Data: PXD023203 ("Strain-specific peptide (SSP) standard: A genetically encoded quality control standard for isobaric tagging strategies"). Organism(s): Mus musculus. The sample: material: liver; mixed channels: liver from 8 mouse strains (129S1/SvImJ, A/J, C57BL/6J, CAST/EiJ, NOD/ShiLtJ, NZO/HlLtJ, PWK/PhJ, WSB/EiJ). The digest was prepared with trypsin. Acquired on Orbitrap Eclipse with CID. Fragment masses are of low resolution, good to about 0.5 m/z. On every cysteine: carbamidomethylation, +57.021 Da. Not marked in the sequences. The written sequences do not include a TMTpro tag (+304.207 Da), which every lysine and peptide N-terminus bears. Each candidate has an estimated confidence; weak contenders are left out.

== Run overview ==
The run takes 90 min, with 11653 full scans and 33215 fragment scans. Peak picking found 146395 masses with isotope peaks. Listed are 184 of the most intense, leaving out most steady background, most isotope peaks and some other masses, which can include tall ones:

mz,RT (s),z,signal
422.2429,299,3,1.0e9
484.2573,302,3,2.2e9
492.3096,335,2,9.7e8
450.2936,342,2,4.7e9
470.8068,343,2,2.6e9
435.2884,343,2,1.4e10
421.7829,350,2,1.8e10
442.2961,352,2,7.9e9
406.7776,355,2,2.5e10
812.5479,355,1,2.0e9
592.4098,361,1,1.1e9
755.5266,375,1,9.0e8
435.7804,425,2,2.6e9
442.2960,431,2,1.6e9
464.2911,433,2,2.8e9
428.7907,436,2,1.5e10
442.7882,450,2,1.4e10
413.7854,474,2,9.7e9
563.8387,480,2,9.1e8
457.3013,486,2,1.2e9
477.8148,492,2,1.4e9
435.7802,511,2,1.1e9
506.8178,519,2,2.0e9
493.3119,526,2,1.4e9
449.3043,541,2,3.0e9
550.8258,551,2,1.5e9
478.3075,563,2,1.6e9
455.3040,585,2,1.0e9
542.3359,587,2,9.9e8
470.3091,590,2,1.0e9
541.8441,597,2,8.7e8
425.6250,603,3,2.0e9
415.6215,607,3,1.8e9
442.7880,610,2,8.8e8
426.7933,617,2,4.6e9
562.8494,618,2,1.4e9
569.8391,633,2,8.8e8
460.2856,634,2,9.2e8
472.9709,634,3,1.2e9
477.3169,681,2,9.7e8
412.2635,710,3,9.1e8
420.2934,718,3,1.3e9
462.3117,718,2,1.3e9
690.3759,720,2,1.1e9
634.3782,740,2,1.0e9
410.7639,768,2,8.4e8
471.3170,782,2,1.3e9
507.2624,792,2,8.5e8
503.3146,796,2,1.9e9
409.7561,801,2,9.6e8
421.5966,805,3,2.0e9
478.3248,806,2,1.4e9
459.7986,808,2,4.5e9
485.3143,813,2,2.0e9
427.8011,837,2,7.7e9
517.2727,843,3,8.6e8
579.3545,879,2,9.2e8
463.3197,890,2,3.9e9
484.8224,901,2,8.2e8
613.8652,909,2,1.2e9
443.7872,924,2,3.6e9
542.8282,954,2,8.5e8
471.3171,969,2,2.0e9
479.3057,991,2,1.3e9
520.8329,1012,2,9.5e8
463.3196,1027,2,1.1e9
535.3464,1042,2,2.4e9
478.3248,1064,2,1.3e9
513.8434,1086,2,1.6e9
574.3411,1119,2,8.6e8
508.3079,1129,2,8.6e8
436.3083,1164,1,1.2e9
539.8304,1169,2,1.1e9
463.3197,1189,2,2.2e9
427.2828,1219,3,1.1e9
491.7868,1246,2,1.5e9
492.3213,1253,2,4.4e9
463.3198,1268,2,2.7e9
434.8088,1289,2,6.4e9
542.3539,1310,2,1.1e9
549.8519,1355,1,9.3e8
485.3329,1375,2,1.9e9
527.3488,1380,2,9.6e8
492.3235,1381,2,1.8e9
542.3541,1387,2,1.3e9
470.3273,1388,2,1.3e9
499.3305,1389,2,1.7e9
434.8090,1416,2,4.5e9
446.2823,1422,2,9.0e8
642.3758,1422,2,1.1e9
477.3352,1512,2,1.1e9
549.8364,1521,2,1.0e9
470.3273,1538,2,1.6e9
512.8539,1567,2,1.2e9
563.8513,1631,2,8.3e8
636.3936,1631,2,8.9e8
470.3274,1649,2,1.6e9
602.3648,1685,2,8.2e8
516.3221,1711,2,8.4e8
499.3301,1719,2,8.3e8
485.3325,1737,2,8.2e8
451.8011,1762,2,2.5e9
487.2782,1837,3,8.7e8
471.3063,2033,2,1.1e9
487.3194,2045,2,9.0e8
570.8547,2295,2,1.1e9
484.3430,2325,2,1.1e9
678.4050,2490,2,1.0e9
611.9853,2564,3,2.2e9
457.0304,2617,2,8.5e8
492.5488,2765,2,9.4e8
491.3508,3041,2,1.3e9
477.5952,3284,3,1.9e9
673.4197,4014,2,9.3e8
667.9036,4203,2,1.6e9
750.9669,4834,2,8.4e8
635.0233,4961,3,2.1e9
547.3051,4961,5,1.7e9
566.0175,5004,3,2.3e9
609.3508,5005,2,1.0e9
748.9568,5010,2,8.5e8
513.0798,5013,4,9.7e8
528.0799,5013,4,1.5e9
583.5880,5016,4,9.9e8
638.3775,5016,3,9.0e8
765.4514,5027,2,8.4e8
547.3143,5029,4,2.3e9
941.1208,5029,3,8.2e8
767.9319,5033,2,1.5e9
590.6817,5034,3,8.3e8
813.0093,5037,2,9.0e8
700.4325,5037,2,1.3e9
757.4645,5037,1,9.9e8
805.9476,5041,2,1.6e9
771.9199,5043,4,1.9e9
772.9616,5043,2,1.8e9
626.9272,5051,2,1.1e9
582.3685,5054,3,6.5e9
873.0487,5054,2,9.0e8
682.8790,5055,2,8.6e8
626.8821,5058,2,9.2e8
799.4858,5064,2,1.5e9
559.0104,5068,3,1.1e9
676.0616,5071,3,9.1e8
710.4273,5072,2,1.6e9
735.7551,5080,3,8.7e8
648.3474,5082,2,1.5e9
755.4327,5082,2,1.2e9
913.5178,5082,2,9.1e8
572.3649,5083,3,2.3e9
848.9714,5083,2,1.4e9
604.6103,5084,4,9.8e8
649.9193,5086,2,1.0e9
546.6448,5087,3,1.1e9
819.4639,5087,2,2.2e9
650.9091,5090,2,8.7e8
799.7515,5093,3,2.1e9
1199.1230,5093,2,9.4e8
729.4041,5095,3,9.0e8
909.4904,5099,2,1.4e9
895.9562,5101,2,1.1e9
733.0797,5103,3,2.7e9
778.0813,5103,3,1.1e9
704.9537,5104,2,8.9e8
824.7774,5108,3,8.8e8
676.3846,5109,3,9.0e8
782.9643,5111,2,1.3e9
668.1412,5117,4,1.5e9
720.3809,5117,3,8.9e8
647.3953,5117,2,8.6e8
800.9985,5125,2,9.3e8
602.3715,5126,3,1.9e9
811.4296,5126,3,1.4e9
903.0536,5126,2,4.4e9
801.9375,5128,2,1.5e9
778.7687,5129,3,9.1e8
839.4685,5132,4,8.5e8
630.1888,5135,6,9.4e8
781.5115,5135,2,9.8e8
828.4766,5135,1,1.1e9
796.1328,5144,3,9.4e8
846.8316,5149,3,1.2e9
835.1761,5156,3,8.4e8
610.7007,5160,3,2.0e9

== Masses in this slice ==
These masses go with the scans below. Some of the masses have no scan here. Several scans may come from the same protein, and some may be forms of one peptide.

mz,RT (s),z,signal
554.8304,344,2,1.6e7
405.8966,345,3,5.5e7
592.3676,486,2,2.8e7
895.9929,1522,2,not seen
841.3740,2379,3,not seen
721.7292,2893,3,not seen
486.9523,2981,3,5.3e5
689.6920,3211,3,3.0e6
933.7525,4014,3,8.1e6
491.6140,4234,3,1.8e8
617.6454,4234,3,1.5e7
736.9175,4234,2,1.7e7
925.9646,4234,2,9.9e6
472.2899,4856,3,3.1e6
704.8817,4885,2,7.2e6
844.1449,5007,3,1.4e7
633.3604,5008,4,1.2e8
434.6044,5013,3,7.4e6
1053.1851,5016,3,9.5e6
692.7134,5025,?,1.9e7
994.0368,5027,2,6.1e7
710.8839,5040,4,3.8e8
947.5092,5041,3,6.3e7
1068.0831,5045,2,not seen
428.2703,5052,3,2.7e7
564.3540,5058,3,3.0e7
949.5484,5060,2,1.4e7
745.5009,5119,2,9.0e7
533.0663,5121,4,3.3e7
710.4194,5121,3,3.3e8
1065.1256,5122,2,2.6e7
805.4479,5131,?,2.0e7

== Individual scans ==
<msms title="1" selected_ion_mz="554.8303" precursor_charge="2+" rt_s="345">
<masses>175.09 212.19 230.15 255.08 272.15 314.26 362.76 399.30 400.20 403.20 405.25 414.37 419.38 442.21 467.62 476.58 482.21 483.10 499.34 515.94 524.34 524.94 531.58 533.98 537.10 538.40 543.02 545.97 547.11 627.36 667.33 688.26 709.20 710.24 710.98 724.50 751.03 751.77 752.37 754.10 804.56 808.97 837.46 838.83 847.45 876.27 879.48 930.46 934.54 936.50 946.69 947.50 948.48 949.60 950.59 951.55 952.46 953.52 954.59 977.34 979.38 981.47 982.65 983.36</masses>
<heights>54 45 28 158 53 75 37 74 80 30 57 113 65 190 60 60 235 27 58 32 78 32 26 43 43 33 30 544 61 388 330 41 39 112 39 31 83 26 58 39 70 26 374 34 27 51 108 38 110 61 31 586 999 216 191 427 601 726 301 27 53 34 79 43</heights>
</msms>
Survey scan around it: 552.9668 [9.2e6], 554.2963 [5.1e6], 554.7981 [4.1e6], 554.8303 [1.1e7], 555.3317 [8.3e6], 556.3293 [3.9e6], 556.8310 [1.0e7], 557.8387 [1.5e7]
Peak assignments: y1 = 175.09 | y2 = 272.15 | y4 = 482.21 | y6 = 667.33 | b1 = 442.21 | b2 = 499.34 | b3 = 627.36 | b4 = 724.50 | b5 = 837.46 | b6 = 934.54 | y2-NH3 = 255.08 | a1 = 414.37 | prec-H2O^2 = 545.97 | y4 M+1 = 483.10
Sequence: HGQPIPR
Confidence in the match: firm, 98%
Source protein: Phenylalanine-4-hydroxylase (Pah, P16331)

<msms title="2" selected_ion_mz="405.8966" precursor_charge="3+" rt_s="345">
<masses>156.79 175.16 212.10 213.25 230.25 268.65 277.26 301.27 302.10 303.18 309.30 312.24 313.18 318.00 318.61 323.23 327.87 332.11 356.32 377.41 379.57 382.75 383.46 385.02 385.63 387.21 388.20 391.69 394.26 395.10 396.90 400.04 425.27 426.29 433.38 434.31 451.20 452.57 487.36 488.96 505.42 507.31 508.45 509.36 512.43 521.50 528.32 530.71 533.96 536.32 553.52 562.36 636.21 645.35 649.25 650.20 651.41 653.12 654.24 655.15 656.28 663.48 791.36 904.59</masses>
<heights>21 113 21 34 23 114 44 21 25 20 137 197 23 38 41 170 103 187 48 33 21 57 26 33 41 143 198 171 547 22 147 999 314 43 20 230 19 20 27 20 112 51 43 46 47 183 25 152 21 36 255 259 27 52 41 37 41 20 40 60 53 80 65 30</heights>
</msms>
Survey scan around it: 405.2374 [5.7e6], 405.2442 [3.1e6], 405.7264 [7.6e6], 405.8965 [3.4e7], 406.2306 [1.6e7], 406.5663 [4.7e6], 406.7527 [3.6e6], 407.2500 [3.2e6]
Peak assignments: y1 = 175.16 | y2 = 312.24 | y3 = 425.27 | y4^2 = 277.26 | y5^2 = 327.87 | y6^2 = 356.32 | y7^2 = 391.69 | b1 = 434.31 | b2 = 505.42 | b3 = 562.36 | b4 = 663.48 | b4^2 = 332.11 | b6 = 904.59 | b7^2 = 521.50 | y4-NH3 = 536.32 | b2-H2O = 487.36 | b4-H2O^2 = 323.23 | b5-H2O^2 = 387.21 | prec-H2O^3 = 400.04 | y3 M+1 = 426.29
Sequence: EAGTQLHR
Confidence in the match: firm, 99%
Source protein: Peroxisomal sarcosine oxidase (Pipox, Q9D826)

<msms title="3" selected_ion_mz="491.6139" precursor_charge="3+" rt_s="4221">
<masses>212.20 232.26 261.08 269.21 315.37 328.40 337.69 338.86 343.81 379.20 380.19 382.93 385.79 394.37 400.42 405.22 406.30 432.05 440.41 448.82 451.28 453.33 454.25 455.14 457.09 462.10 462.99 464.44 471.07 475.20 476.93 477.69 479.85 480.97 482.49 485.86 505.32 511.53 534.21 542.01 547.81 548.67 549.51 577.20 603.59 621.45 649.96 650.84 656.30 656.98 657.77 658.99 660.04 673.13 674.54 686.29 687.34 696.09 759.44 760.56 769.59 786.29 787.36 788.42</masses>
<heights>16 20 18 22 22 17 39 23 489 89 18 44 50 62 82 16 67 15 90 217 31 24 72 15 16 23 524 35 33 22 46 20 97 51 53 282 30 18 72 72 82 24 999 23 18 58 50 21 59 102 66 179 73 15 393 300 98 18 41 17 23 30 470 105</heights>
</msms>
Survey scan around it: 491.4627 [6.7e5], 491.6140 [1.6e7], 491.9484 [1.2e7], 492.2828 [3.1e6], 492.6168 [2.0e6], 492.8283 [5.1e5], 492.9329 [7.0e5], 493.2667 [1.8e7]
Peak assignments: y3 = 379.20 | y5 = 549.51 | y6 = 686.29 | y6^2 = 343.81 | y7^2 = 400.42 | b1 = 406.30 | b4 = 674.54 | b5 = 787.36 | b6^2 = 462.99 | b8^2 = 547.81 | b9^2 = 621.45 | b10^2 = 649.96 | prec-H2O^3 = 485.86 | y3 M+1 = 380.19 | y6 M+1 = 687.34 | b5 M+1 = 788.42
Sequence: TGPNLHGLFGR
Confidence in the match: firm, 99%
Source protein: Cytochrome c, somatic (Cycs, P62897)

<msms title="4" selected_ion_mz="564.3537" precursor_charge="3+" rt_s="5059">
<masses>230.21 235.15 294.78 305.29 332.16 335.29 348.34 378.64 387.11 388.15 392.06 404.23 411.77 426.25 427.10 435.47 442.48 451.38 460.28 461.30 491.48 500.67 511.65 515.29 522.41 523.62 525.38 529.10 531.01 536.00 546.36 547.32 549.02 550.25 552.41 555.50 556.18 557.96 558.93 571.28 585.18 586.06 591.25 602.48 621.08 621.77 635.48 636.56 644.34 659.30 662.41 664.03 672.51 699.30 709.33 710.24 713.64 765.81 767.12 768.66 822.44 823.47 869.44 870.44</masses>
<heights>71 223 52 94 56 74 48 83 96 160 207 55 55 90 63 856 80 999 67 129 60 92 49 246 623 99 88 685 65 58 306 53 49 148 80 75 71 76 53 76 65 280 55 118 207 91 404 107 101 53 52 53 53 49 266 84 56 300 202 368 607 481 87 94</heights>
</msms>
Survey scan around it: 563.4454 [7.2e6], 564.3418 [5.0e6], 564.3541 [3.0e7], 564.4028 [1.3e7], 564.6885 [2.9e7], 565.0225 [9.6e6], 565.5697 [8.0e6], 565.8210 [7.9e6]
Peak assignments: y1 = 451.38 | y2 = 522.41 | y3 = 635.48 | y5 = 869.44 | y5^2 = 435.47 | y9^2 = 644.34 | b1 = 404.23 | b3 = 546.36 | b4 = 709.33 | b5 = 822.44 | b5^2 = 411.77 | b6^2 = 460.28 | b7^2 = 529.10 | b9^2 = 621.08 | b3 M+1 = 547.32 | y3 M+1 = 636.56 | b4 M+1 = 710.24
Sequence: VAAYIPHLAK
Confidence in the match: firm, 99%
Source protein: Glutaminase liver isoform, mitochondrial (Gls2, Q571F8)

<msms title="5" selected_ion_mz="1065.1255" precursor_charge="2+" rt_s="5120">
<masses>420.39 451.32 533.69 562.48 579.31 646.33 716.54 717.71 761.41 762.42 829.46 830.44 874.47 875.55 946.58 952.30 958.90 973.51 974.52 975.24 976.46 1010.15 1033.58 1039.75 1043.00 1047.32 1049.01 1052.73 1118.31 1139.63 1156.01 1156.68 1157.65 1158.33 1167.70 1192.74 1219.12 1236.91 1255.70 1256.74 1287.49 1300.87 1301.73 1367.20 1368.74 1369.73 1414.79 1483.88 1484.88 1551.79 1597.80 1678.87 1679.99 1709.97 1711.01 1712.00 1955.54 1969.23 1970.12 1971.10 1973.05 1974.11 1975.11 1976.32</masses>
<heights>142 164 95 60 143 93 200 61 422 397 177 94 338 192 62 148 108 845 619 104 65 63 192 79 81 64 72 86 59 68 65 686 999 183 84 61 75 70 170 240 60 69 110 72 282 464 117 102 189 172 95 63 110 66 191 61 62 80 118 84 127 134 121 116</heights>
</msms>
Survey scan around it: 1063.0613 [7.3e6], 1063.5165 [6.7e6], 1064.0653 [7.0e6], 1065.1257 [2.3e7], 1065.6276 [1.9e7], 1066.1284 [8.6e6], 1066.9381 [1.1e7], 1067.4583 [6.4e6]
Peak assignments: y1 = 451.32 | y2 = 579.31 | y3 = 716.54 | y4 = 829.46 | y7 = 1156.68 | y8 = 1255.70 | y9 = 1368.74 | y10 = 1483.88 | y12 = 1709.97 | b1 = 420.39 | b3 = 646.33 | b4 = 761.41 | b5 = 874.47 | b6 = 973.51 | b9 = 1300.87 | b12 = 1678.87 | y7-NH3 = 1139.63 | b7-H2O = 1052.73 | y3 M+1 = 717.71 | y4 M+1 = 830.44 | b5 M+1 = 875.55 | b6 M+1 = 974.52
Sequence: DILDIVPTEIHQK
Confidence in the match: firm, 99%
Source protein: Fructose-1,6-bisphosphatase 1 (Fbp1, Q9QXD6)

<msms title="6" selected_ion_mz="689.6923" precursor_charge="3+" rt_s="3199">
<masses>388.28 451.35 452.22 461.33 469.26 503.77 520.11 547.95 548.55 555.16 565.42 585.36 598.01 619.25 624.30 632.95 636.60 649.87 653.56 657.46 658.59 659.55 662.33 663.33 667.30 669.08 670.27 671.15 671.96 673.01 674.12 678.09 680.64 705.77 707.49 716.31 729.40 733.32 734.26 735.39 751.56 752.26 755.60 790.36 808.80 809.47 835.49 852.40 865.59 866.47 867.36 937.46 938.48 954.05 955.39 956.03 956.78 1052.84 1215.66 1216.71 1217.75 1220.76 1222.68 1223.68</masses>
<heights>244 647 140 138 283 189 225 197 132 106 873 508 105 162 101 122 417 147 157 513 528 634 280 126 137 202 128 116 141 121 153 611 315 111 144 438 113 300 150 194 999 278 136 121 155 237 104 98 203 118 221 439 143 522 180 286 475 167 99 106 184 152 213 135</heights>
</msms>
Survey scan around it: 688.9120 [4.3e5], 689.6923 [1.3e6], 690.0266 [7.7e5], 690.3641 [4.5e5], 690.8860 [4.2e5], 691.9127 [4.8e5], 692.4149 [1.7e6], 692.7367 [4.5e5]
Peak assignments: y1 = 451.35 | y2 = 565.42 | y3 = 636.60 | y4 = 751.56 | y5 = 852.40 | b4 = 662.33 | b5 = 733.32 | b6 = 790.36 | b7 = 937.46 | b7^2 = 469.26 | b9 = 1215.66 | b11^2 = 716.31 | b12^2 = 752.26 | y5-NH3 = 835.49 | b11-H2O^2 = 707.49 | y1 M+1 = 452.22 | b4 M+1 = 663.33 | b5 M+1 = 734.26 | b7 M+1 = 938.48
Sequence: TGQAAGFS(fo)YTDANK
Confidence in the match: good, 90%
Source protein: Cytochrome c, somatic (Cycs, P62897)

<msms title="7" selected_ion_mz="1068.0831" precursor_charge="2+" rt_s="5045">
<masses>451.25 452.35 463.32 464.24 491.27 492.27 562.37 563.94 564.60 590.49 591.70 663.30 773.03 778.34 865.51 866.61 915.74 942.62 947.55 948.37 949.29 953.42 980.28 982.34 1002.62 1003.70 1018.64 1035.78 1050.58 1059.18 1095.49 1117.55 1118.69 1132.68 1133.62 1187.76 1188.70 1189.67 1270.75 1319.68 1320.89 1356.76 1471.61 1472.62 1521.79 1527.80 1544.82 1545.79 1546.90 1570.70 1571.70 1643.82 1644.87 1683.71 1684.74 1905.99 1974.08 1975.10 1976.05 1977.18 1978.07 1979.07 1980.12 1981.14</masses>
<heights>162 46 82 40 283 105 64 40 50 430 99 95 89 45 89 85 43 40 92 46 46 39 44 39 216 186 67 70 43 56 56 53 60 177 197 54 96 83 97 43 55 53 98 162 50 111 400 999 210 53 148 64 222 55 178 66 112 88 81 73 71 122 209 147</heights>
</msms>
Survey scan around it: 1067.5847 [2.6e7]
Peak assignments: y1 = 451.25 | y2 = 564.60 | y3 = 663.30 | y4 = 778.34 | y5 = 865.51 | y6 = 1002.62 | y7 = 1117.55 | y8 = 1188.70 | y9 = 1319.68 | y11 = 1544.82 | y11^2 = 773.03 | y12 = 1643.82 | b1 = 491.27 | b2 = 590.49 | b7 = 1132.68 | b9 = 1356.76 | b10 = 1471.61 | b11 = 1570.70 | b12 = 1683.71 | y11-NH3 = 1527.80 | a1 = 463.32 | a2 = 562.37 | y1 M+1 = 452.35 | b1 M+1 = 492.27 | y8 M+1 = 1189.67
Sequence: WVPQMADHSDVLK picked at isotope +1
Confidence in the match: good, 95%
Source protein: Hydroxymethylglutaryl-CoA lyase, mitochondrial (Hmgcl, P38060)

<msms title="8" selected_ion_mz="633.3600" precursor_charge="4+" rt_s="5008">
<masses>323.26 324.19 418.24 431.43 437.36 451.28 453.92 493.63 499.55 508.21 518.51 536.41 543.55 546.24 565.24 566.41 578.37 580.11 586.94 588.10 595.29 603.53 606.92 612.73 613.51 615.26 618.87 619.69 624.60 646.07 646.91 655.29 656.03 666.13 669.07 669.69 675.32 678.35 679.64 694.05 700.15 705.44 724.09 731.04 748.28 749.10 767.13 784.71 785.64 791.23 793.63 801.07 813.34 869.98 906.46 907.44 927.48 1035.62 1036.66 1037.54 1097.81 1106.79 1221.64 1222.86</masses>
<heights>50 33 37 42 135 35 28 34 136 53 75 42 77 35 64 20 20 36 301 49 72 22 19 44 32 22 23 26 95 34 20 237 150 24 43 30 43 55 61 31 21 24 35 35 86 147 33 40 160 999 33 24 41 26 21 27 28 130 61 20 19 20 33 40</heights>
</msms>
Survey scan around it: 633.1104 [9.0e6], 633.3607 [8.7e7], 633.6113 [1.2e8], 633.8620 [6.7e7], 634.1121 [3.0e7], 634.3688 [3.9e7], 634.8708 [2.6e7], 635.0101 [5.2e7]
Peak assignments: y1 = 451.28 | y8^2 = 618.87 | y10^2 = 748.28 | y10^3 = 499.55 | b1 = 418.24 | b6 = 1035.62 | b6 M+1 = 1036.66
Sequence: IDFLLEVCSRSINVEK
Confidence in the match: good, 90%
Source protein: Integrator complex subunit 8 (Ints8, Q80V86)

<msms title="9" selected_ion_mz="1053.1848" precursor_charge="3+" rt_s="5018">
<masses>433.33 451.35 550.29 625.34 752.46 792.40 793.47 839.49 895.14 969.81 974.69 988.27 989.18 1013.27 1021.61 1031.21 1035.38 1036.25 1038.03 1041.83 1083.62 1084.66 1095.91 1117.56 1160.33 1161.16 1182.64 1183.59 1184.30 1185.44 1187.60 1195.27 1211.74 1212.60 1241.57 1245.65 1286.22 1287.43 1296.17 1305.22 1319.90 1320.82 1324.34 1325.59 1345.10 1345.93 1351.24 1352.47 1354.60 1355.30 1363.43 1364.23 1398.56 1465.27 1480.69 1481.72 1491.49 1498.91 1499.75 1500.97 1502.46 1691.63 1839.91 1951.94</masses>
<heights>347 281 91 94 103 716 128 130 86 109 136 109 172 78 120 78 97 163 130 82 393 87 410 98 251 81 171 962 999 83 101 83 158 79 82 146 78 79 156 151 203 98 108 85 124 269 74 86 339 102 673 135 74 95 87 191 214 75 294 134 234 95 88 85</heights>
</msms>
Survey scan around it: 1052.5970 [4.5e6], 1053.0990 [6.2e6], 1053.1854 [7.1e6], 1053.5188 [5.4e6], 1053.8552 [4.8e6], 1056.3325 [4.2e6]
Peak assignments: y1 = 451.35 | y4 = 752.46 | y5 = 839.49 | y7 = 1083.62 | y8 = 1182.64 | y18^2 = 1183.59 | y19^2 = 1241.57 | y21^2 = 1363.43 | b1 = 433.33 | b4 = 792.40 | b15^2 = 1038.03 | b16^2 = 1095.91 | b17^2 = 1160.33 | b21^2 = 1354.60 | b21-H2O^2 = 1345.10 | b4 M+1 = 793.47 | y7 M+1 = 1084.66
Sequence: QPFDPENTEEAEFHVDESTTVK
Confidence in the match: firm, 99%
Source protein: Alpha-1-antitrypsin 1-4 (Serpina1d, Q00897)

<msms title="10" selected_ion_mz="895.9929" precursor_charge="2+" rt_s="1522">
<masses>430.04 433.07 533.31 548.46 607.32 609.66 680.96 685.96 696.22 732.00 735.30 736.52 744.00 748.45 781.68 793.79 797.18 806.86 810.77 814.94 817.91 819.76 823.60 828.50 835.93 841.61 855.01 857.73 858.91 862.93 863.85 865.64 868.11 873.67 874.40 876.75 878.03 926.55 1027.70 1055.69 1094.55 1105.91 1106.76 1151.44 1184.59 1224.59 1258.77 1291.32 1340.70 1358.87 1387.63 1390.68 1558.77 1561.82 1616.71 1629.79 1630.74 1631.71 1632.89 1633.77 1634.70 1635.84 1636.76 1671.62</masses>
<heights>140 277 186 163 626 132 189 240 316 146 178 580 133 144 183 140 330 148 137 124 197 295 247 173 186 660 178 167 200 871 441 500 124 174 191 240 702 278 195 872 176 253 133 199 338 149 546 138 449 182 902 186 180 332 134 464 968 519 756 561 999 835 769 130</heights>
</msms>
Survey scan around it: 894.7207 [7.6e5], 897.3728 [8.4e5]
Peak assignments: y2 = 607.32 | y3 = 736.52 | y4 = 865.64 | y6^2 = 548.46 | y7 = 1258.77 | y8 = 1387.63 | b2 = 533.31 | b3 = 696.22 | b5 = 926.55 | b6 = 1055.69 | b7 = 1184.59 | b8 = 1340.70
Sequence: VEYTEEERK
Confidence in the match: firm, 99%
Source protein: Phenylalanine-4-hydroxylase (Pah, P16331)

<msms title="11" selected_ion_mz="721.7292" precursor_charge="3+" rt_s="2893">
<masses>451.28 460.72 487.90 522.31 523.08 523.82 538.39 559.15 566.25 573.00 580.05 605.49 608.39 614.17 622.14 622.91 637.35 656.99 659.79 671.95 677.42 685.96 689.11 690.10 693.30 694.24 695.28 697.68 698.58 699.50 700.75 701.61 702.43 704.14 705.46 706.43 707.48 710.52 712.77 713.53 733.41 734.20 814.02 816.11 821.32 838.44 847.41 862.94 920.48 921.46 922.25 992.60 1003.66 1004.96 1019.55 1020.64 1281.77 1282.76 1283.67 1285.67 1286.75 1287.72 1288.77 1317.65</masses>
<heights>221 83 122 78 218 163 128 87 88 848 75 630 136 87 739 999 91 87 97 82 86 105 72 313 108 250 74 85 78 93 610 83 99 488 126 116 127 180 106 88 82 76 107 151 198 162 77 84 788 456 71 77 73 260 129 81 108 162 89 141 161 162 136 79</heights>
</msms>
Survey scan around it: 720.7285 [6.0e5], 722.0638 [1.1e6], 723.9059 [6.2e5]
Peak assignments: y1 = 451.28 | y2 = 566.25 | y3 = 637.35 | y4 = 694.24 | y6 = 920.48 | y6^2 = 460.72 | y7 = 1019.55 | y11^2 = 707.48 | b6^2 = 487.90 | b8^2 = 573.00 | b9^2 or b3 = 622.14 | y4 M+1 = 695.28 | y6 M+1 = 921.46 | y7 M+1 = 1020.64
Sequence: MVSQSHAVVPEGADK
Confidence in the match: firm, 99%
Source protein: Macrophage mannose receptor 1 (Mrc1, Q61830)

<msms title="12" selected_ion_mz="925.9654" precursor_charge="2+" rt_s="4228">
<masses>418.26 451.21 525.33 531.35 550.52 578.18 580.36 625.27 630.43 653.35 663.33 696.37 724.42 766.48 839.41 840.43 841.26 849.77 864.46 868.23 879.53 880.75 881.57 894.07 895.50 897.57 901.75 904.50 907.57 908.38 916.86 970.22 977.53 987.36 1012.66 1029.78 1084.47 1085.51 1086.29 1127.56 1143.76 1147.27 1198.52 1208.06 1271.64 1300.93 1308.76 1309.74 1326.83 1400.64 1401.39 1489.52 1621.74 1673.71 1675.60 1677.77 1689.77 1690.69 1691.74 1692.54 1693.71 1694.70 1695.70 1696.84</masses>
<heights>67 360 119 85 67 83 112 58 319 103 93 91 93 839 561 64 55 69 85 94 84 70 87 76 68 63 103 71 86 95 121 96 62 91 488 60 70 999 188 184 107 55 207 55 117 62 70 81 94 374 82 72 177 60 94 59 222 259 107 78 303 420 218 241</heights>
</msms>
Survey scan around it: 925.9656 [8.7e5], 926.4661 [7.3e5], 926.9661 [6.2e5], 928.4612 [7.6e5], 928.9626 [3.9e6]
Peak assignments: y1 = 451.21 | y2 = 580.36 | y3 = 766.48 | y4 = 881.57 | y5 = 1012.66 | y6 = 1127.56 | y7 = 1198.52 | y8 = 1326.83 | b2 = 525.33 | b3 = 653.35 | b4 = 724.42 | b5 = 839.41 | b7 = 1085.51 | b8 = 1271.64 | b9 = 1400.64 | y4-NH3 = 864.46 | y8-H2O = 1308.76 | a3 = 625.27 | a4 = 696.37 | prec-H2O^2 = 916.86 | b5 M+1 = 840.43
Sequence: GYQADMDWEK
Confidence in the match: firm, 99%
Source protein: Aldehyde oxidase 3 (Aox3, G3X982)

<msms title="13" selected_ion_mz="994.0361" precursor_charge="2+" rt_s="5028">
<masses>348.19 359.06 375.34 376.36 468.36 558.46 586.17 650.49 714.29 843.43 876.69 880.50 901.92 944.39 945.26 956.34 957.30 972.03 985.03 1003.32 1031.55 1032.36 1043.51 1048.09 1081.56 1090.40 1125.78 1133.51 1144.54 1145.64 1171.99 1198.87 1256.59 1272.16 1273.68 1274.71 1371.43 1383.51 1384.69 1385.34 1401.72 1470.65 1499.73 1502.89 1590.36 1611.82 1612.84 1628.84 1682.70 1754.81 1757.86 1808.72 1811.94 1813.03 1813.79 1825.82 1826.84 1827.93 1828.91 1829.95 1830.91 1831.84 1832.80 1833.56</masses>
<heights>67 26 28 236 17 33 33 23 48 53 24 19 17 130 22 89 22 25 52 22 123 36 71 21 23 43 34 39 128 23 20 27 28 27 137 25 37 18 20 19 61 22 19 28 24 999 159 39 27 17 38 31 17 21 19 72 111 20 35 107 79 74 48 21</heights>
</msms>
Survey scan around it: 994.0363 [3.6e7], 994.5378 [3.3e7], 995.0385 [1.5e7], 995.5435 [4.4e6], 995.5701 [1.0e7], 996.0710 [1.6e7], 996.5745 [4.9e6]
Peak assignments: y3 = 359.06 | y8 = 944.39 | y9 = 1031.55 | y10 = 1144.54 | y11 = 1273.68 | y12 = 1401.72 | y14 = 1611.82 | b1 = 376.36 | b4 = 714.29 | b5 = 843.43 | b6 = 956.34 | b7 = 1043.51 | b11 = 1499.73 | b12 = 1628.84 | b14 = 1813.03 | y11-NH3 = 1256.59 | y12-NH3 = 1384.69 | b13-NH3 = 1682.70 | a1 = 348.19 | a3 = 558.46 | prec-H2O^2 = 985.03 | y8 M+1 = 945.26 | b6 M+1 = 957.30 | y9 M+1 = 1032.36 | y10 M+1 = 1145.64 | y11 M+1 = 1274.71 | y14 M+1 = 1612.84
Sequence: APLQELSPTEEEALR
Confidence in the match: firm, 99%
Source protein: 4-hydroxy-2-oxoglutarate aldolase, mitochondrial (Hoga1, Q9DCU9)

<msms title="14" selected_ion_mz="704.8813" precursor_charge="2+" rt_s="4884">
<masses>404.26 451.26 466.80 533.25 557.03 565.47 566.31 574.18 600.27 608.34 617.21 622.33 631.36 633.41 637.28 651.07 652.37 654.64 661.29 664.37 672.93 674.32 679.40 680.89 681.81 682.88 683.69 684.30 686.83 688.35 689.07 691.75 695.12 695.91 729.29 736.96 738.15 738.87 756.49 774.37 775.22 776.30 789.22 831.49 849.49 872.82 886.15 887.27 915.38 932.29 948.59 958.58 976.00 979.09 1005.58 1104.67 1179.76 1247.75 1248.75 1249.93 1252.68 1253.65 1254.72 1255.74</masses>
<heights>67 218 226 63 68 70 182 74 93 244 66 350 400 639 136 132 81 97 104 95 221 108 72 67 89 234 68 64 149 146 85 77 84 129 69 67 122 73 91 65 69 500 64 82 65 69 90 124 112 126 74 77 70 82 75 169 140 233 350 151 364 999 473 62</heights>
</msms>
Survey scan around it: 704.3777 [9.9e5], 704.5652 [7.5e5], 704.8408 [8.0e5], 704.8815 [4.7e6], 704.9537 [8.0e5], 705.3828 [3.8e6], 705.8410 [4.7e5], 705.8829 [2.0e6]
Peak assignments: none made
Sequence: no reliable match

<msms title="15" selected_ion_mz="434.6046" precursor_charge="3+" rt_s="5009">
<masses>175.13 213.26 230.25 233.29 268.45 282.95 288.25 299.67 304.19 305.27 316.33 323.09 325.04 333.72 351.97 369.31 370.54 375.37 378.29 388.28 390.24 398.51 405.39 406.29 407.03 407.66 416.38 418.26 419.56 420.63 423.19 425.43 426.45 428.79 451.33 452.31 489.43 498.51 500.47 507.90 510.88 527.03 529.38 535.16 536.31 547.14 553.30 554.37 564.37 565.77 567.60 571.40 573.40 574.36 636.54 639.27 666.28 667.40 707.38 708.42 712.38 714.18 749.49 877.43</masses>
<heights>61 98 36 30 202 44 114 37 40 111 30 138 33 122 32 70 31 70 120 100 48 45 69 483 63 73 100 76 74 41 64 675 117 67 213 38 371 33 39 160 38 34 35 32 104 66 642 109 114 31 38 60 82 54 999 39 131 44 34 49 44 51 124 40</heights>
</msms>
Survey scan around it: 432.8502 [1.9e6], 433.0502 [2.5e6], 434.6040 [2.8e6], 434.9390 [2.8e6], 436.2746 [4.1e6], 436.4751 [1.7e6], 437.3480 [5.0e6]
Peak assignments: y1 = 175.13 | y2 = 288.25 | y3 = 425.43 | y3^2 = 213.26 | y4 = 553.30 | y5 = 666.28 | y5^2 = 333.72 | b1 = 418.26 | b2 = 489.43 | b3 = 636.54 | b4 = 749.49 | b5 = 877.43 | b6^2 = 507.90 | b7^2 = 564.37 | y4-NH3 = 536.31 | a1 = 390.24 | y3 M+1 = 426.45 | y4 M+1 = 554.37 | y5 M+1 = 667.40
Sequence: LAFIQHLR
Confidence in the match: firm, 99%
Source protein: Microsomal triglyceride transfer protein large subunit (Mttp, O08601)

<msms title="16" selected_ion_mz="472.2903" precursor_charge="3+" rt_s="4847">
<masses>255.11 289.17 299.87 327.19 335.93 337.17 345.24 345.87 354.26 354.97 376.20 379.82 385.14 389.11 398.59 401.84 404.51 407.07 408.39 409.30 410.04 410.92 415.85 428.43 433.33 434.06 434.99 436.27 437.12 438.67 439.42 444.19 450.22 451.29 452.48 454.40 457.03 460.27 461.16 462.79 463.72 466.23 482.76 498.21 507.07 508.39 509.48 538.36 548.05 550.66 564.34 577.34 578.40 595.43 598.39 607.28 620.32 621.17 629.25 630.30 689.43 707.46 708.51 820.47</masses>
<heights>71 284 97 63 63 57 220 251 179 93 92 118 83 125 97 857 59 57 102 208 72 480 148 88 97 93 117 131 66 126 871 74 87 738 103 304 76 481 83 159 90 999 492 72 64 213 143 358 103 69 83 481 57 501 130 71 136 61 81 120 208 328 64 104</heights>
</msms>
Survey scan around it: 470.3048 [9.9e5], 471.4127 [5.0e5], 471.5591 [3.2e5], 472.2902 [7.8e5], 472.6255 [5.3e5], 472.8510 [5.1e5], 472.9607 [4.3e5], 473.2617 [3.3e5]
Peak assignments: y1 = 451.29 | y2 = 538.36 | y3 = 595.43 | y4^2 = 354.97 | y5^2 = 398.59 | b1 = 376.20 | b3 = 620.32 | b4 = 707.46 | b4^2 = 354.26 | b5 = 820.47 | b5^2 = 410.92 | b6^2 = 439.42 | b7^2 = 482.76 | y1-H2O = 433.33 | b4-H2O = 689.43 | b5-H2O^2 = 401.84 | prec-H2O^3 = 466.23 | y1 M+1 = 452.48 | b3 M+1 = 621.17
Sequence: AMLSLGSK
Confidence in the match: firm, 99%
Source protein: Alpha-1-antitrypsin 1-4 (Serpina1d, Q00897) (or a close relative)

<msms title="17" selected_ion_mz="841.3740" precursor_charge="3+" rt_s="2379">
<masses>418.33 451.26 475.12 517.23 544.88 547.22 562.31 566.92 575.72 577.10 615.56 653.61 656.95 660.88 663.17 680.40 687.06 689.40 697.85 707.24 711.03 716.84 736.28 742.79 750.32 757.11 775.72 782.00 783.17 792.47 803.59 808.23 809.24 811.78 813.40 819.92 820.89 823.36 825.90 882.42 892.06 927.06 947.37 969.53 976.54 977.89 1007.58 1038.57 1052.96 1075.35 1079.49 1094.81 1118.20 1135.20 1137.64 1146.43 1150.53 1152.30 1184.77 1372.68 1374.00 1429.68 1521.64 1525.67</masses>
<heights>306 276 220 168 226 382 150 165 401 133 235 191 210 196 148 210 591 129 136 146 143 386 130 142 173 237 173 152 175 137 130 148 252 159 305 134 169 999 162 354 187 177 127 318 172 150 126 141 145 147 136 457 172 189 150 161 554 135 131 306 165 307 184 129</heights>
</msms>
Peak assignments: y10 = 882.42 | y13^2 = 547.22 | y14 = 1150.53 | y14^2 = 575.72 | y17^2 = 742.79 | b8 = 1038.57 | b11 = 1372.68 | b11^2 = 687.06 | b12 = 1429.68 | b14^2 = 792.47 | b15^2 = 820.89 | b20^2 = 1007.58 | y9-NH3 = 750.32 | y14-H2O^2 = 566.92
Sequence: NMGGPYGGGNYGPGGS(fo)GGSGGYGGR
Confidence in the match: speculative, 30%
Also possible: NMGGPYGGGNYGPGGSGGS(fo)GGYGGR (speculative, 5%); other (fair, 65%)
Same sequence; the site is what is uncertain.
Source protein: Heterogeneous nuclear ribonucleoproteins A2/B1 (Hnrnpa2b1, O88569), if the peptide is right

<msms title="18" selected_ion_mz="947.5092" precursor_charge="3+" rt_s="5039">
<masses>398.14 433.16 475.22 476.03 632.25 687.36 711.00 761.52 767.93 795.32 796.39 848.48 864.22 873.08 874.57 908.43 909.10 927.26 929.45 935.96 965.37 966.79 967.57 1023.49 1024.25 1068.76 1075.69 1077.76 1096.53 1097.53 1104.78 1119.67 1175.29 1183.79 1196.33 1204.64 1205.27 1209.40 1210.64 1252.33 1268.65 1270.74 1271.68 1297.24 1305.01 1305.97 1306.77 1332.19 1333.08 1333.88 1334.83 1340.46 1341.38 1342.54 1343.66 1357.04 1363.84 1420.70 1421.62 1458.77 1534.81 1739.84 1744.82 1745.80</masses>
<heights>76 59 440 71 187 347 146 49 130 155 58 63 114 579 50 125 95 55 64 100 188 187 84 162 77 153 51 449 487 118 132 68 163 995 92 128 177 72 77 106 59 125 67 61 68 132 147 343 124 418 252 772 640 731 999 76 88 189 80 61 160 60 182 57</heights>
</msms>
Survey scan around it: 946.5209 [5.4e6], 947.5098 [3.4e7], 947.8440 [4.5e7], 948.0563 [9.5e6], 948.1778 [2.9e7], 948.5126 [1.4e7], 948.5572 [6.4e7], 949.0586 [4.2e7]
Peak assignments: y3 = 475.22 | y5 = 687.36 | y6 = 1119.67 | y8 = 1363.84 | y10 = 1534.81 | y10^2 = 767.93 | y12 = 1744.82 | y12^2 = 873.08 | y14^2 = 966.79 | y15^2 = 1023.49 | y18^2 = 1204.64 | b1 = 433.16 | b3 = 632.25 | b4 = 795.32 | b4^2 = 398.14 | b5 = 908.43 | b6 = 965.37 | b7 = 1096.53 | b9 = 1306.77 | b14^2 = 1077.76 | b16^2 = 1183.79 | b17^2 = 1252.33 | b18^2 = 1333.88 | y13-H2O^2 = 929.45 | b14-H2O^2 = 1068.76 | y9^2 or b10^2 = 711.00 | y9 or b10 = 1420.70 | y3 M+1 = 476.03 | b4 M+1 = 796.39 | b7 M+1 = 1097.53 | y12 M+1 = 1745.80
Sequence: QAQYLGMPINGPFKPDHYR
Confidence in the match: firm, 99%
Source protein: Adenosylhomocysteinase (Ahcy, P50247)

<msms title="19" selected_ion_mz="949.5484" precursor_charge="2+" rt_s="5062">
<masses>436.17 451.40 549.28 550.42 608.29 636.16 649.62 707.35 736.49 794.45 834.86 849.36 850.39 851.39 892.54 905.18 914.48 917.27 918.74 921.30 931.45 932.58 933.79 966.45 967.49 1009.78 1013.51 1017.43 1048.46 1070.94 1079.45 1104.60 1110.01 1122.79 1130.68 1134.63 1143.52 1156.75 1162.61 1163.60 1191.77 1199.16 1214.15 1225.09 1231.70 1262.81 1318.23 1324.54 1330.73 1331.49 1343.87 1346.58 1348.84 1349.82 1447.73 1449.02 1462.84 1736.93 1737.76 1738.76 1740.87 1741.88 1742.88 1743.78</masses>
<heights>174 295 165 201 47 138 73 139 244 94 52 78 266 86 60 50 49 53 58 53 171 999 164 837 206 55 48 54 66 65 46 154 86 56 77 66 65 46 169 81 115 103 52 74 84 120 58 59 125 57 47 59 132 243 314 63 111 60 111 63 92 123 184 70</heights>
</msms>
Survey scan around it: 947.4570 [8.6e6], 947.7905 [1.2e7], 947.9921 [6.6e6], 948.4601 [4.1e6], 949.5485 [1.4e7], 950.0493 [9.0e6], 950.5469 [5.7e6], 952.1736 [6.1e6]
Peak assignments: y1 = 451.40 | y2 = 550.42 | y3 = 649.62 | y4 = 736.49 | y6 = 932.58 | y8 = 1104.60 | y9 = 1191.77 | y10 = 1262.81 | y11 = 1349.82 | y12 = 1462.84 | b1 = 436.17 | b2 = 549.28 | b3 = 636.16 | b4 = 707.35 | b5 = 794.45 | b7 = 966.45 | b9 = 1162.61 | b11 = 1348.84 | b12 = 1447.73 | y6-H2O = 914.48 | b10-H2O = 1231.70 | b11-H2O = 1330.73 | a3 = 608.29 | a9 = 1134.63 | b7 M+1 = 967.49 | b9 M+1 = 1163.60
Sequence: MLSASGDPVSVVK
Confidence in the match: firm, 99%
Source protein: Microsomal triglyceride transfer protein large subunit (Mttp, O08601)

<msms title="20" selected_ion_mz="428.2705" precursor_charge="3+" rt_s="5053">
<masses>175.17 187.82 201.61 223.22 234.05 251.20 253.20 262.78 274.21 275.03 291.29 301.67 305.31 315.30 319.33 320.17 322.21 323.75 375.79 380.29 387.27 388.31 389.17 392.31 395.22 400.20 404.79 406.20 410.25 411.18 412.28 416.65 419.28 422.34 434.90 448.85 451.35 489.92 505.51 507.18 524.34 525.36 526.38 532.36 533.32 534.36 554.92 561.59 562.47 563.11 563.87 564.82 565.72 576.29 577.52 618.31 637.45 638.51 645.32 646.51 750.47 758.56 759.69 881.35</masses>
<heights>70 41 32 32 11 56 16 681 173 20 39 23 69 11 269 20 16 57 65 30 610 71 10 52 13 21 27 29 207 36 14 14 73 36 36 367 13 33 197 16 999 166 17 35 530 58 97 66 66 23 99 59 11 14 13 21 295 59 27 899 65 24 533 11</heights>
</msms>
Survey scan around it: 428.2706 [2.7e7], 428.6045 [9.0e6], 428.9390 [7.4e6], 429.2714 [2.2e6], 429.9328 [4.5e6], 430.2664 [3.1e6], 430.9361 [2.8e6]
Peak assignments: y1 = 175.17 | y2 = 274.21 | y3 = 387.27 | y4 = 524.34 | y4^2 = 262.78 | y5 = 637.45 | y5^2 = 319.33 | y6 = 750.47 | y6^2 = 375.79 | b2 = 533.32 | b3 = 646.51 | b4 = 759.69 | b4^2 = 380.29 | b5^2 = 448.85 | b6^2 = 505.51 | b7^2 = 554.92 | y3 M+1 = 388.31 | y4 M+1 = 525.36 | b2 M+1 = 534.36 | y5 M+1 = 638.51
Sequence: PMLLHLVR
Confidence in the match: firm, 99%
Source protein: Microsomal triglyceride transfer protein large subunit (Mttp, O08601)

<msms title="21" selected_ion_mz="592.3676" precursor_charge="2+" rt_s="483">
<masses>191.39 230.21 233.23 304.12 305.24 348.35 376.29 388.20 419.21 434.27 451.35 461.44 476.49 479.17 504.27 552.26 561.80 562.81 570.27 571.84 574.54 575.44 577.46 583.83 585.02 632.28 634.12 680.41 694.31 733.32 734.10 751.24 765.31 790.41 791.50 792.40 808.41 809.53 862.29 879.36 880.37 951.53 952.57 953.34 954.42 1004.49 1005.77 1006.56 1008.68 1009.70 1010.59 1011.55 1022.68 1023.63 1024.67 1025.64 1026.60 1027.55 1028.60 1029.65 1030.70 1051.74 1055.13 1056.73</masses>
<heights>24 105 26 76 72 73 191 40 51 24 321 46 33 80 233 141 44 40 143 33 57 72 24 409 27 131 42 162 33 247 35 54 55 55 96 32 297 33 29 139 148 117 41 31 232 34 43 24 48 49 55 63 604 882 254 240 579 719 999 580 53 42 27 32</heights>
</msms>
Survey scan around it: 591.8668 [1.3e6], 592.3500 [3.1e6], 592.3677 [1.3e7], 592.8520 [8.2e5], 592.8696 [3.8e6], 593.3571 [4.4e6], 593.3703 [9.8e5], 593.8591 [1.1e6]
Peak assignments: none made
Sequence: unidentified

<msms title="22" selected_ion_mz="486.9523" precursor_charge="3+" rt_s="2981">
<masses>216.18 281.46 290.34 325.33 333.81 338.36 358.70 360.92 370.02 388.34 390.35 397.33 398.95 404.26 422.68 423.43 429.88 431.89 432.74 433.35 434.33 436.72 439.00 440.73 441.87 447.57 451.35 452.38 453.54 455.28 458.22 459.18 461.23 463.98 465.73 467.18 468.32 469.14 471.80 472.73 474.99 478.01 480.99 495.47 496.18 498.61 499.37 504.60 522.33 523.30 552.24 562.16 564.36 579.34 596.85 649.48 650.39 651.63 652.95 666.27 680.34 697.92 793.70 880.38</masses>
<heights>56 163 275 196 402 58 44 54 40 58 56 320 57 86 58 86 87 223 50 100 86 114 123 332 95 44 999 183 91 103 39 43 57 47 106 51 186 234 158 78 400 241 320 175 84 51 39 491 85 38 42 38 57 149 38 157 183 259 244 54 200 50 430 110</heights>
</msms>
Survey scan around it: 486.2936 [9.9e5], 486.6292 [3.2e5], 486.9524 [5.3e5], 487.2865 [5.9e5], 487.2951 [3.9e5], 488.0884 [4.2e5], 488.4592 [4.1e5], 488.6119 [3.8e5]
Peak assignments: y1 = 451.35 | y2 = 579.34 | y2^2 = 290.34 | y3^2 = 333.81 | y4^2 = 390.35 | b1 = 468.32 | b3 = 680.34 | b4^2 = 397.33 | b5 = 880.38 | b5^2 = 440.73 | b6^2 = 504.60 | y1-H2O = 433.35 | b4-H2O^2 = 388.34 | b5-H2O^2 = 431.89 | prec-H2O^3 = 480.99 | y1 M+1 = 452.38
Sequence: YPDISQK
Confidence in the match: firm, 99%
Source protein: Aldehyde oxidase 3 (Aox3, G3X982)

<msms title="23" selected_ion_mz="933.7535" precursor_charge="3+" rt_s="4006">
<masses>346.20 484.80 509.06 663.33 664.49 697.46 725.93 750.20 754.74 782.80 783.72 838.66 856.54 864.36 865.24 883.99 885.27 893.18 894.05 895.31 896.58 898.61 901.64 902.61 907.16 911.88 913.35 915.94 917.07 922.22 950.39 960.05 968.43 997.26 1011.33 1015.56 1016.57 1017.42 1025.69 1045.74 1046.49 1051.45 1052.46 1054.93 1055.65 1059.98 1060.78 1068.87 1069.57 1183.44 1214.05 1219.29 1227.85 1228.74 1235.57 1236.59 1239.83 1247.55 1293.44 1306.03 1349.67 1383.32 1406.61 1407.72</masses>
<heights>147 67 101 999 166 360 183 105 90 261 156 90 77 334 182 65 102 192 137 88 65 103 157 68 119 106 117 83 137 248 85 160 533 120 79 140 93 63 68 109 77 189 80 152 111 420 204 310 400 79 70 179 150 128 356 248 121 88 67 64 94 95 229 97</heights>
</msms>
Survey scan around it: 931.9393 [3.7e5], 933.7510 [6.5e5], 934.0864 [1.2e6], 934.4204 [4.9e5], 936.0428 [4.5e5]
Peak assignments: y4 = 346.20 | y7 = 663.33 | y10 = 864.36 | y11 = 1011.33 | y16^2 = 697.46 | y17^2 = 725.93 | y18^2 = 754.74 | y19^2 = 782.80 | y21^2 = 893.18 | y22^2 = 950.39 | y24^2 = 1059.98 | b7 = 1015.56 | b9 = 1235.57 | b11 = 1349.67 | b12 = 1406.61 | b18^2 = 968.43 | b19^2 = 997.26 | b20^2 = 1025.69 | b21^2 = 1068.87 | b24^2 = 1227.85 | y21-H2O^2 = 883.99 | y7 M+1 = 664.49 | y10 M+1 = 865.24 | b7 M+1 = 1016.57 | b9 M+1 = 1236.59 | b12 M+1 = 1407.72
Sequence: GFGDGYNGYGGGPGGGNFGGSPGYGGGR
Confidence in the match: firm, 99%
Source protein: Heterogeneous nuclear ribonucleoproteins A2/B1 (Hnrnpa2b1, O88569)

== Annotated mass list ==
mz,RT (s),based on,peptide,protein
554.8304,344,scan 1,HGQPIPR,Pah
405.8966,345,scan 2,EAGTQLHR,Pipox
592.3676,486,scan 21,unassigned,-
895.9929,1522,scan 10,VEYTEEERK,Pah
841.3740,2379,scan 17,NMGGPYGGGNYGPGGS(fo)GGSGGYGGR (only a guess),"Hnrnpa2b1, if the peptide is right"
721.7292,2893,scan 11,MVSQSHAVVPEGADK,Mrc1
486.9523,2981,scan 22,YPDISQK,Aox3
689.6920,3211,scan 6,TGQAAGFS(fo)YTDANK,Cycs
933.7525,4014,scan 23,GFGDGYNGYGGGPGGGNFGGSPGYGGGR,Hnrnpa2b1
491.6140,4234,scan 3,TGPNLHGLFGR,Cycs
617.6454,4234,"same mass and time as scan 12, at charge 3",GYQADMDWEK,Aox3
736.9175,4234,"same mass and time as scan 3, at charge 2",TGPNLHGLFGR,Cycs
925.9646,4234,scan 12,GYQADMDWEK,Aox3
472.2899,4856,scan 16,AMLSLGSK,Serpina1d (or a close relative)
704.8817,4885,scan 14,unassigned,-
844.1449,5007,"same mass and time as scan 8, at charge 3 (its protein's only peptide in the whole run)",IDFLLEVCSRSINVEK,Ints8 (rests on one peptide)
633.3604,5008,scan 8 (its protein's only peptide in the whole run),IDFLLEVCSRSINVEK,Ints8 (rests on one peptide)
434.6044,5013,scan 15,LAFIQHLR,Mttp
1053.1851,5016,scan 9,QPFDPENTEEAEFHVDESTTVK,Serpina1d
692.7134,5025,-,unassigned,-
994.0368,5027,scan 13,APLQELSPTEEEALR,Hoga1
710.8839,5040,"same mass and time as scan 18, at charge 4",QAQYLGMPINGPFKPDHYR,Ahcy
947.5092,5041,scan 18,QAQYLGMPINGPFKPDHYR,Ahcy
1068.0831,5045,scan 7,WVPQMADHSDVLK picked at isotope +1,Hmgcl
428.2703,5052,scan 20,PMLLHLVR,Mttp
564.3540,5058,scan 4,VAAYIPHLAK,Gls2
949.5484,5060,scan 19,MLSASGDPVSVVK,Mttp
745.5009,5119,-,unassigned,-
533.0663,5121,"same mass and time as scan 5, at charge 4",DILDIVPTEIHQK,Fbp1
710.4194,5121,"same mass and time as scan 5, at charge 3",DILDIVPTEIHQK,Fbp1
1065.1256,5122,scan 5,DILDIVPTEIHQK,Fbp1
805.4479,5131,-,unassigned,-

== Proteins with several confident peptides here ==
- Scans 1 and 10: 2 peptides of Phenylalanine-4-hydroxylase (Pah, P16331). These scans cover residues 170-185 of its 453 residues.
- Scans 3 and 6: 2 peptides of Cytochrome c, somatic (Cycs, P62897). These scans cover residues 29-39 and 41-54 of its 105 residues.
- Scans 9 and 16: 2 peptides of Alpha-1-antitrypsin 1-4 (Serpina1d, Q00897). These scans cover residues 80-87 and 214-235 of its 413 residues. 1 of the peptides could also come from a close relative.
- Scans 12 and 22: 2 peptides of Aldehyde oxidase 3 (Aox3, G3X982). These scans cover residues 542-548 and 1140-1149 of its 1335 residues.
- Scans 15, 19 and 20: 3 peptides of Microsomal triglyceride transfer protein large subunit (Mttp, O08601). These scans cover residues 122-129, 330-337 and 716-728 of its 894 residues.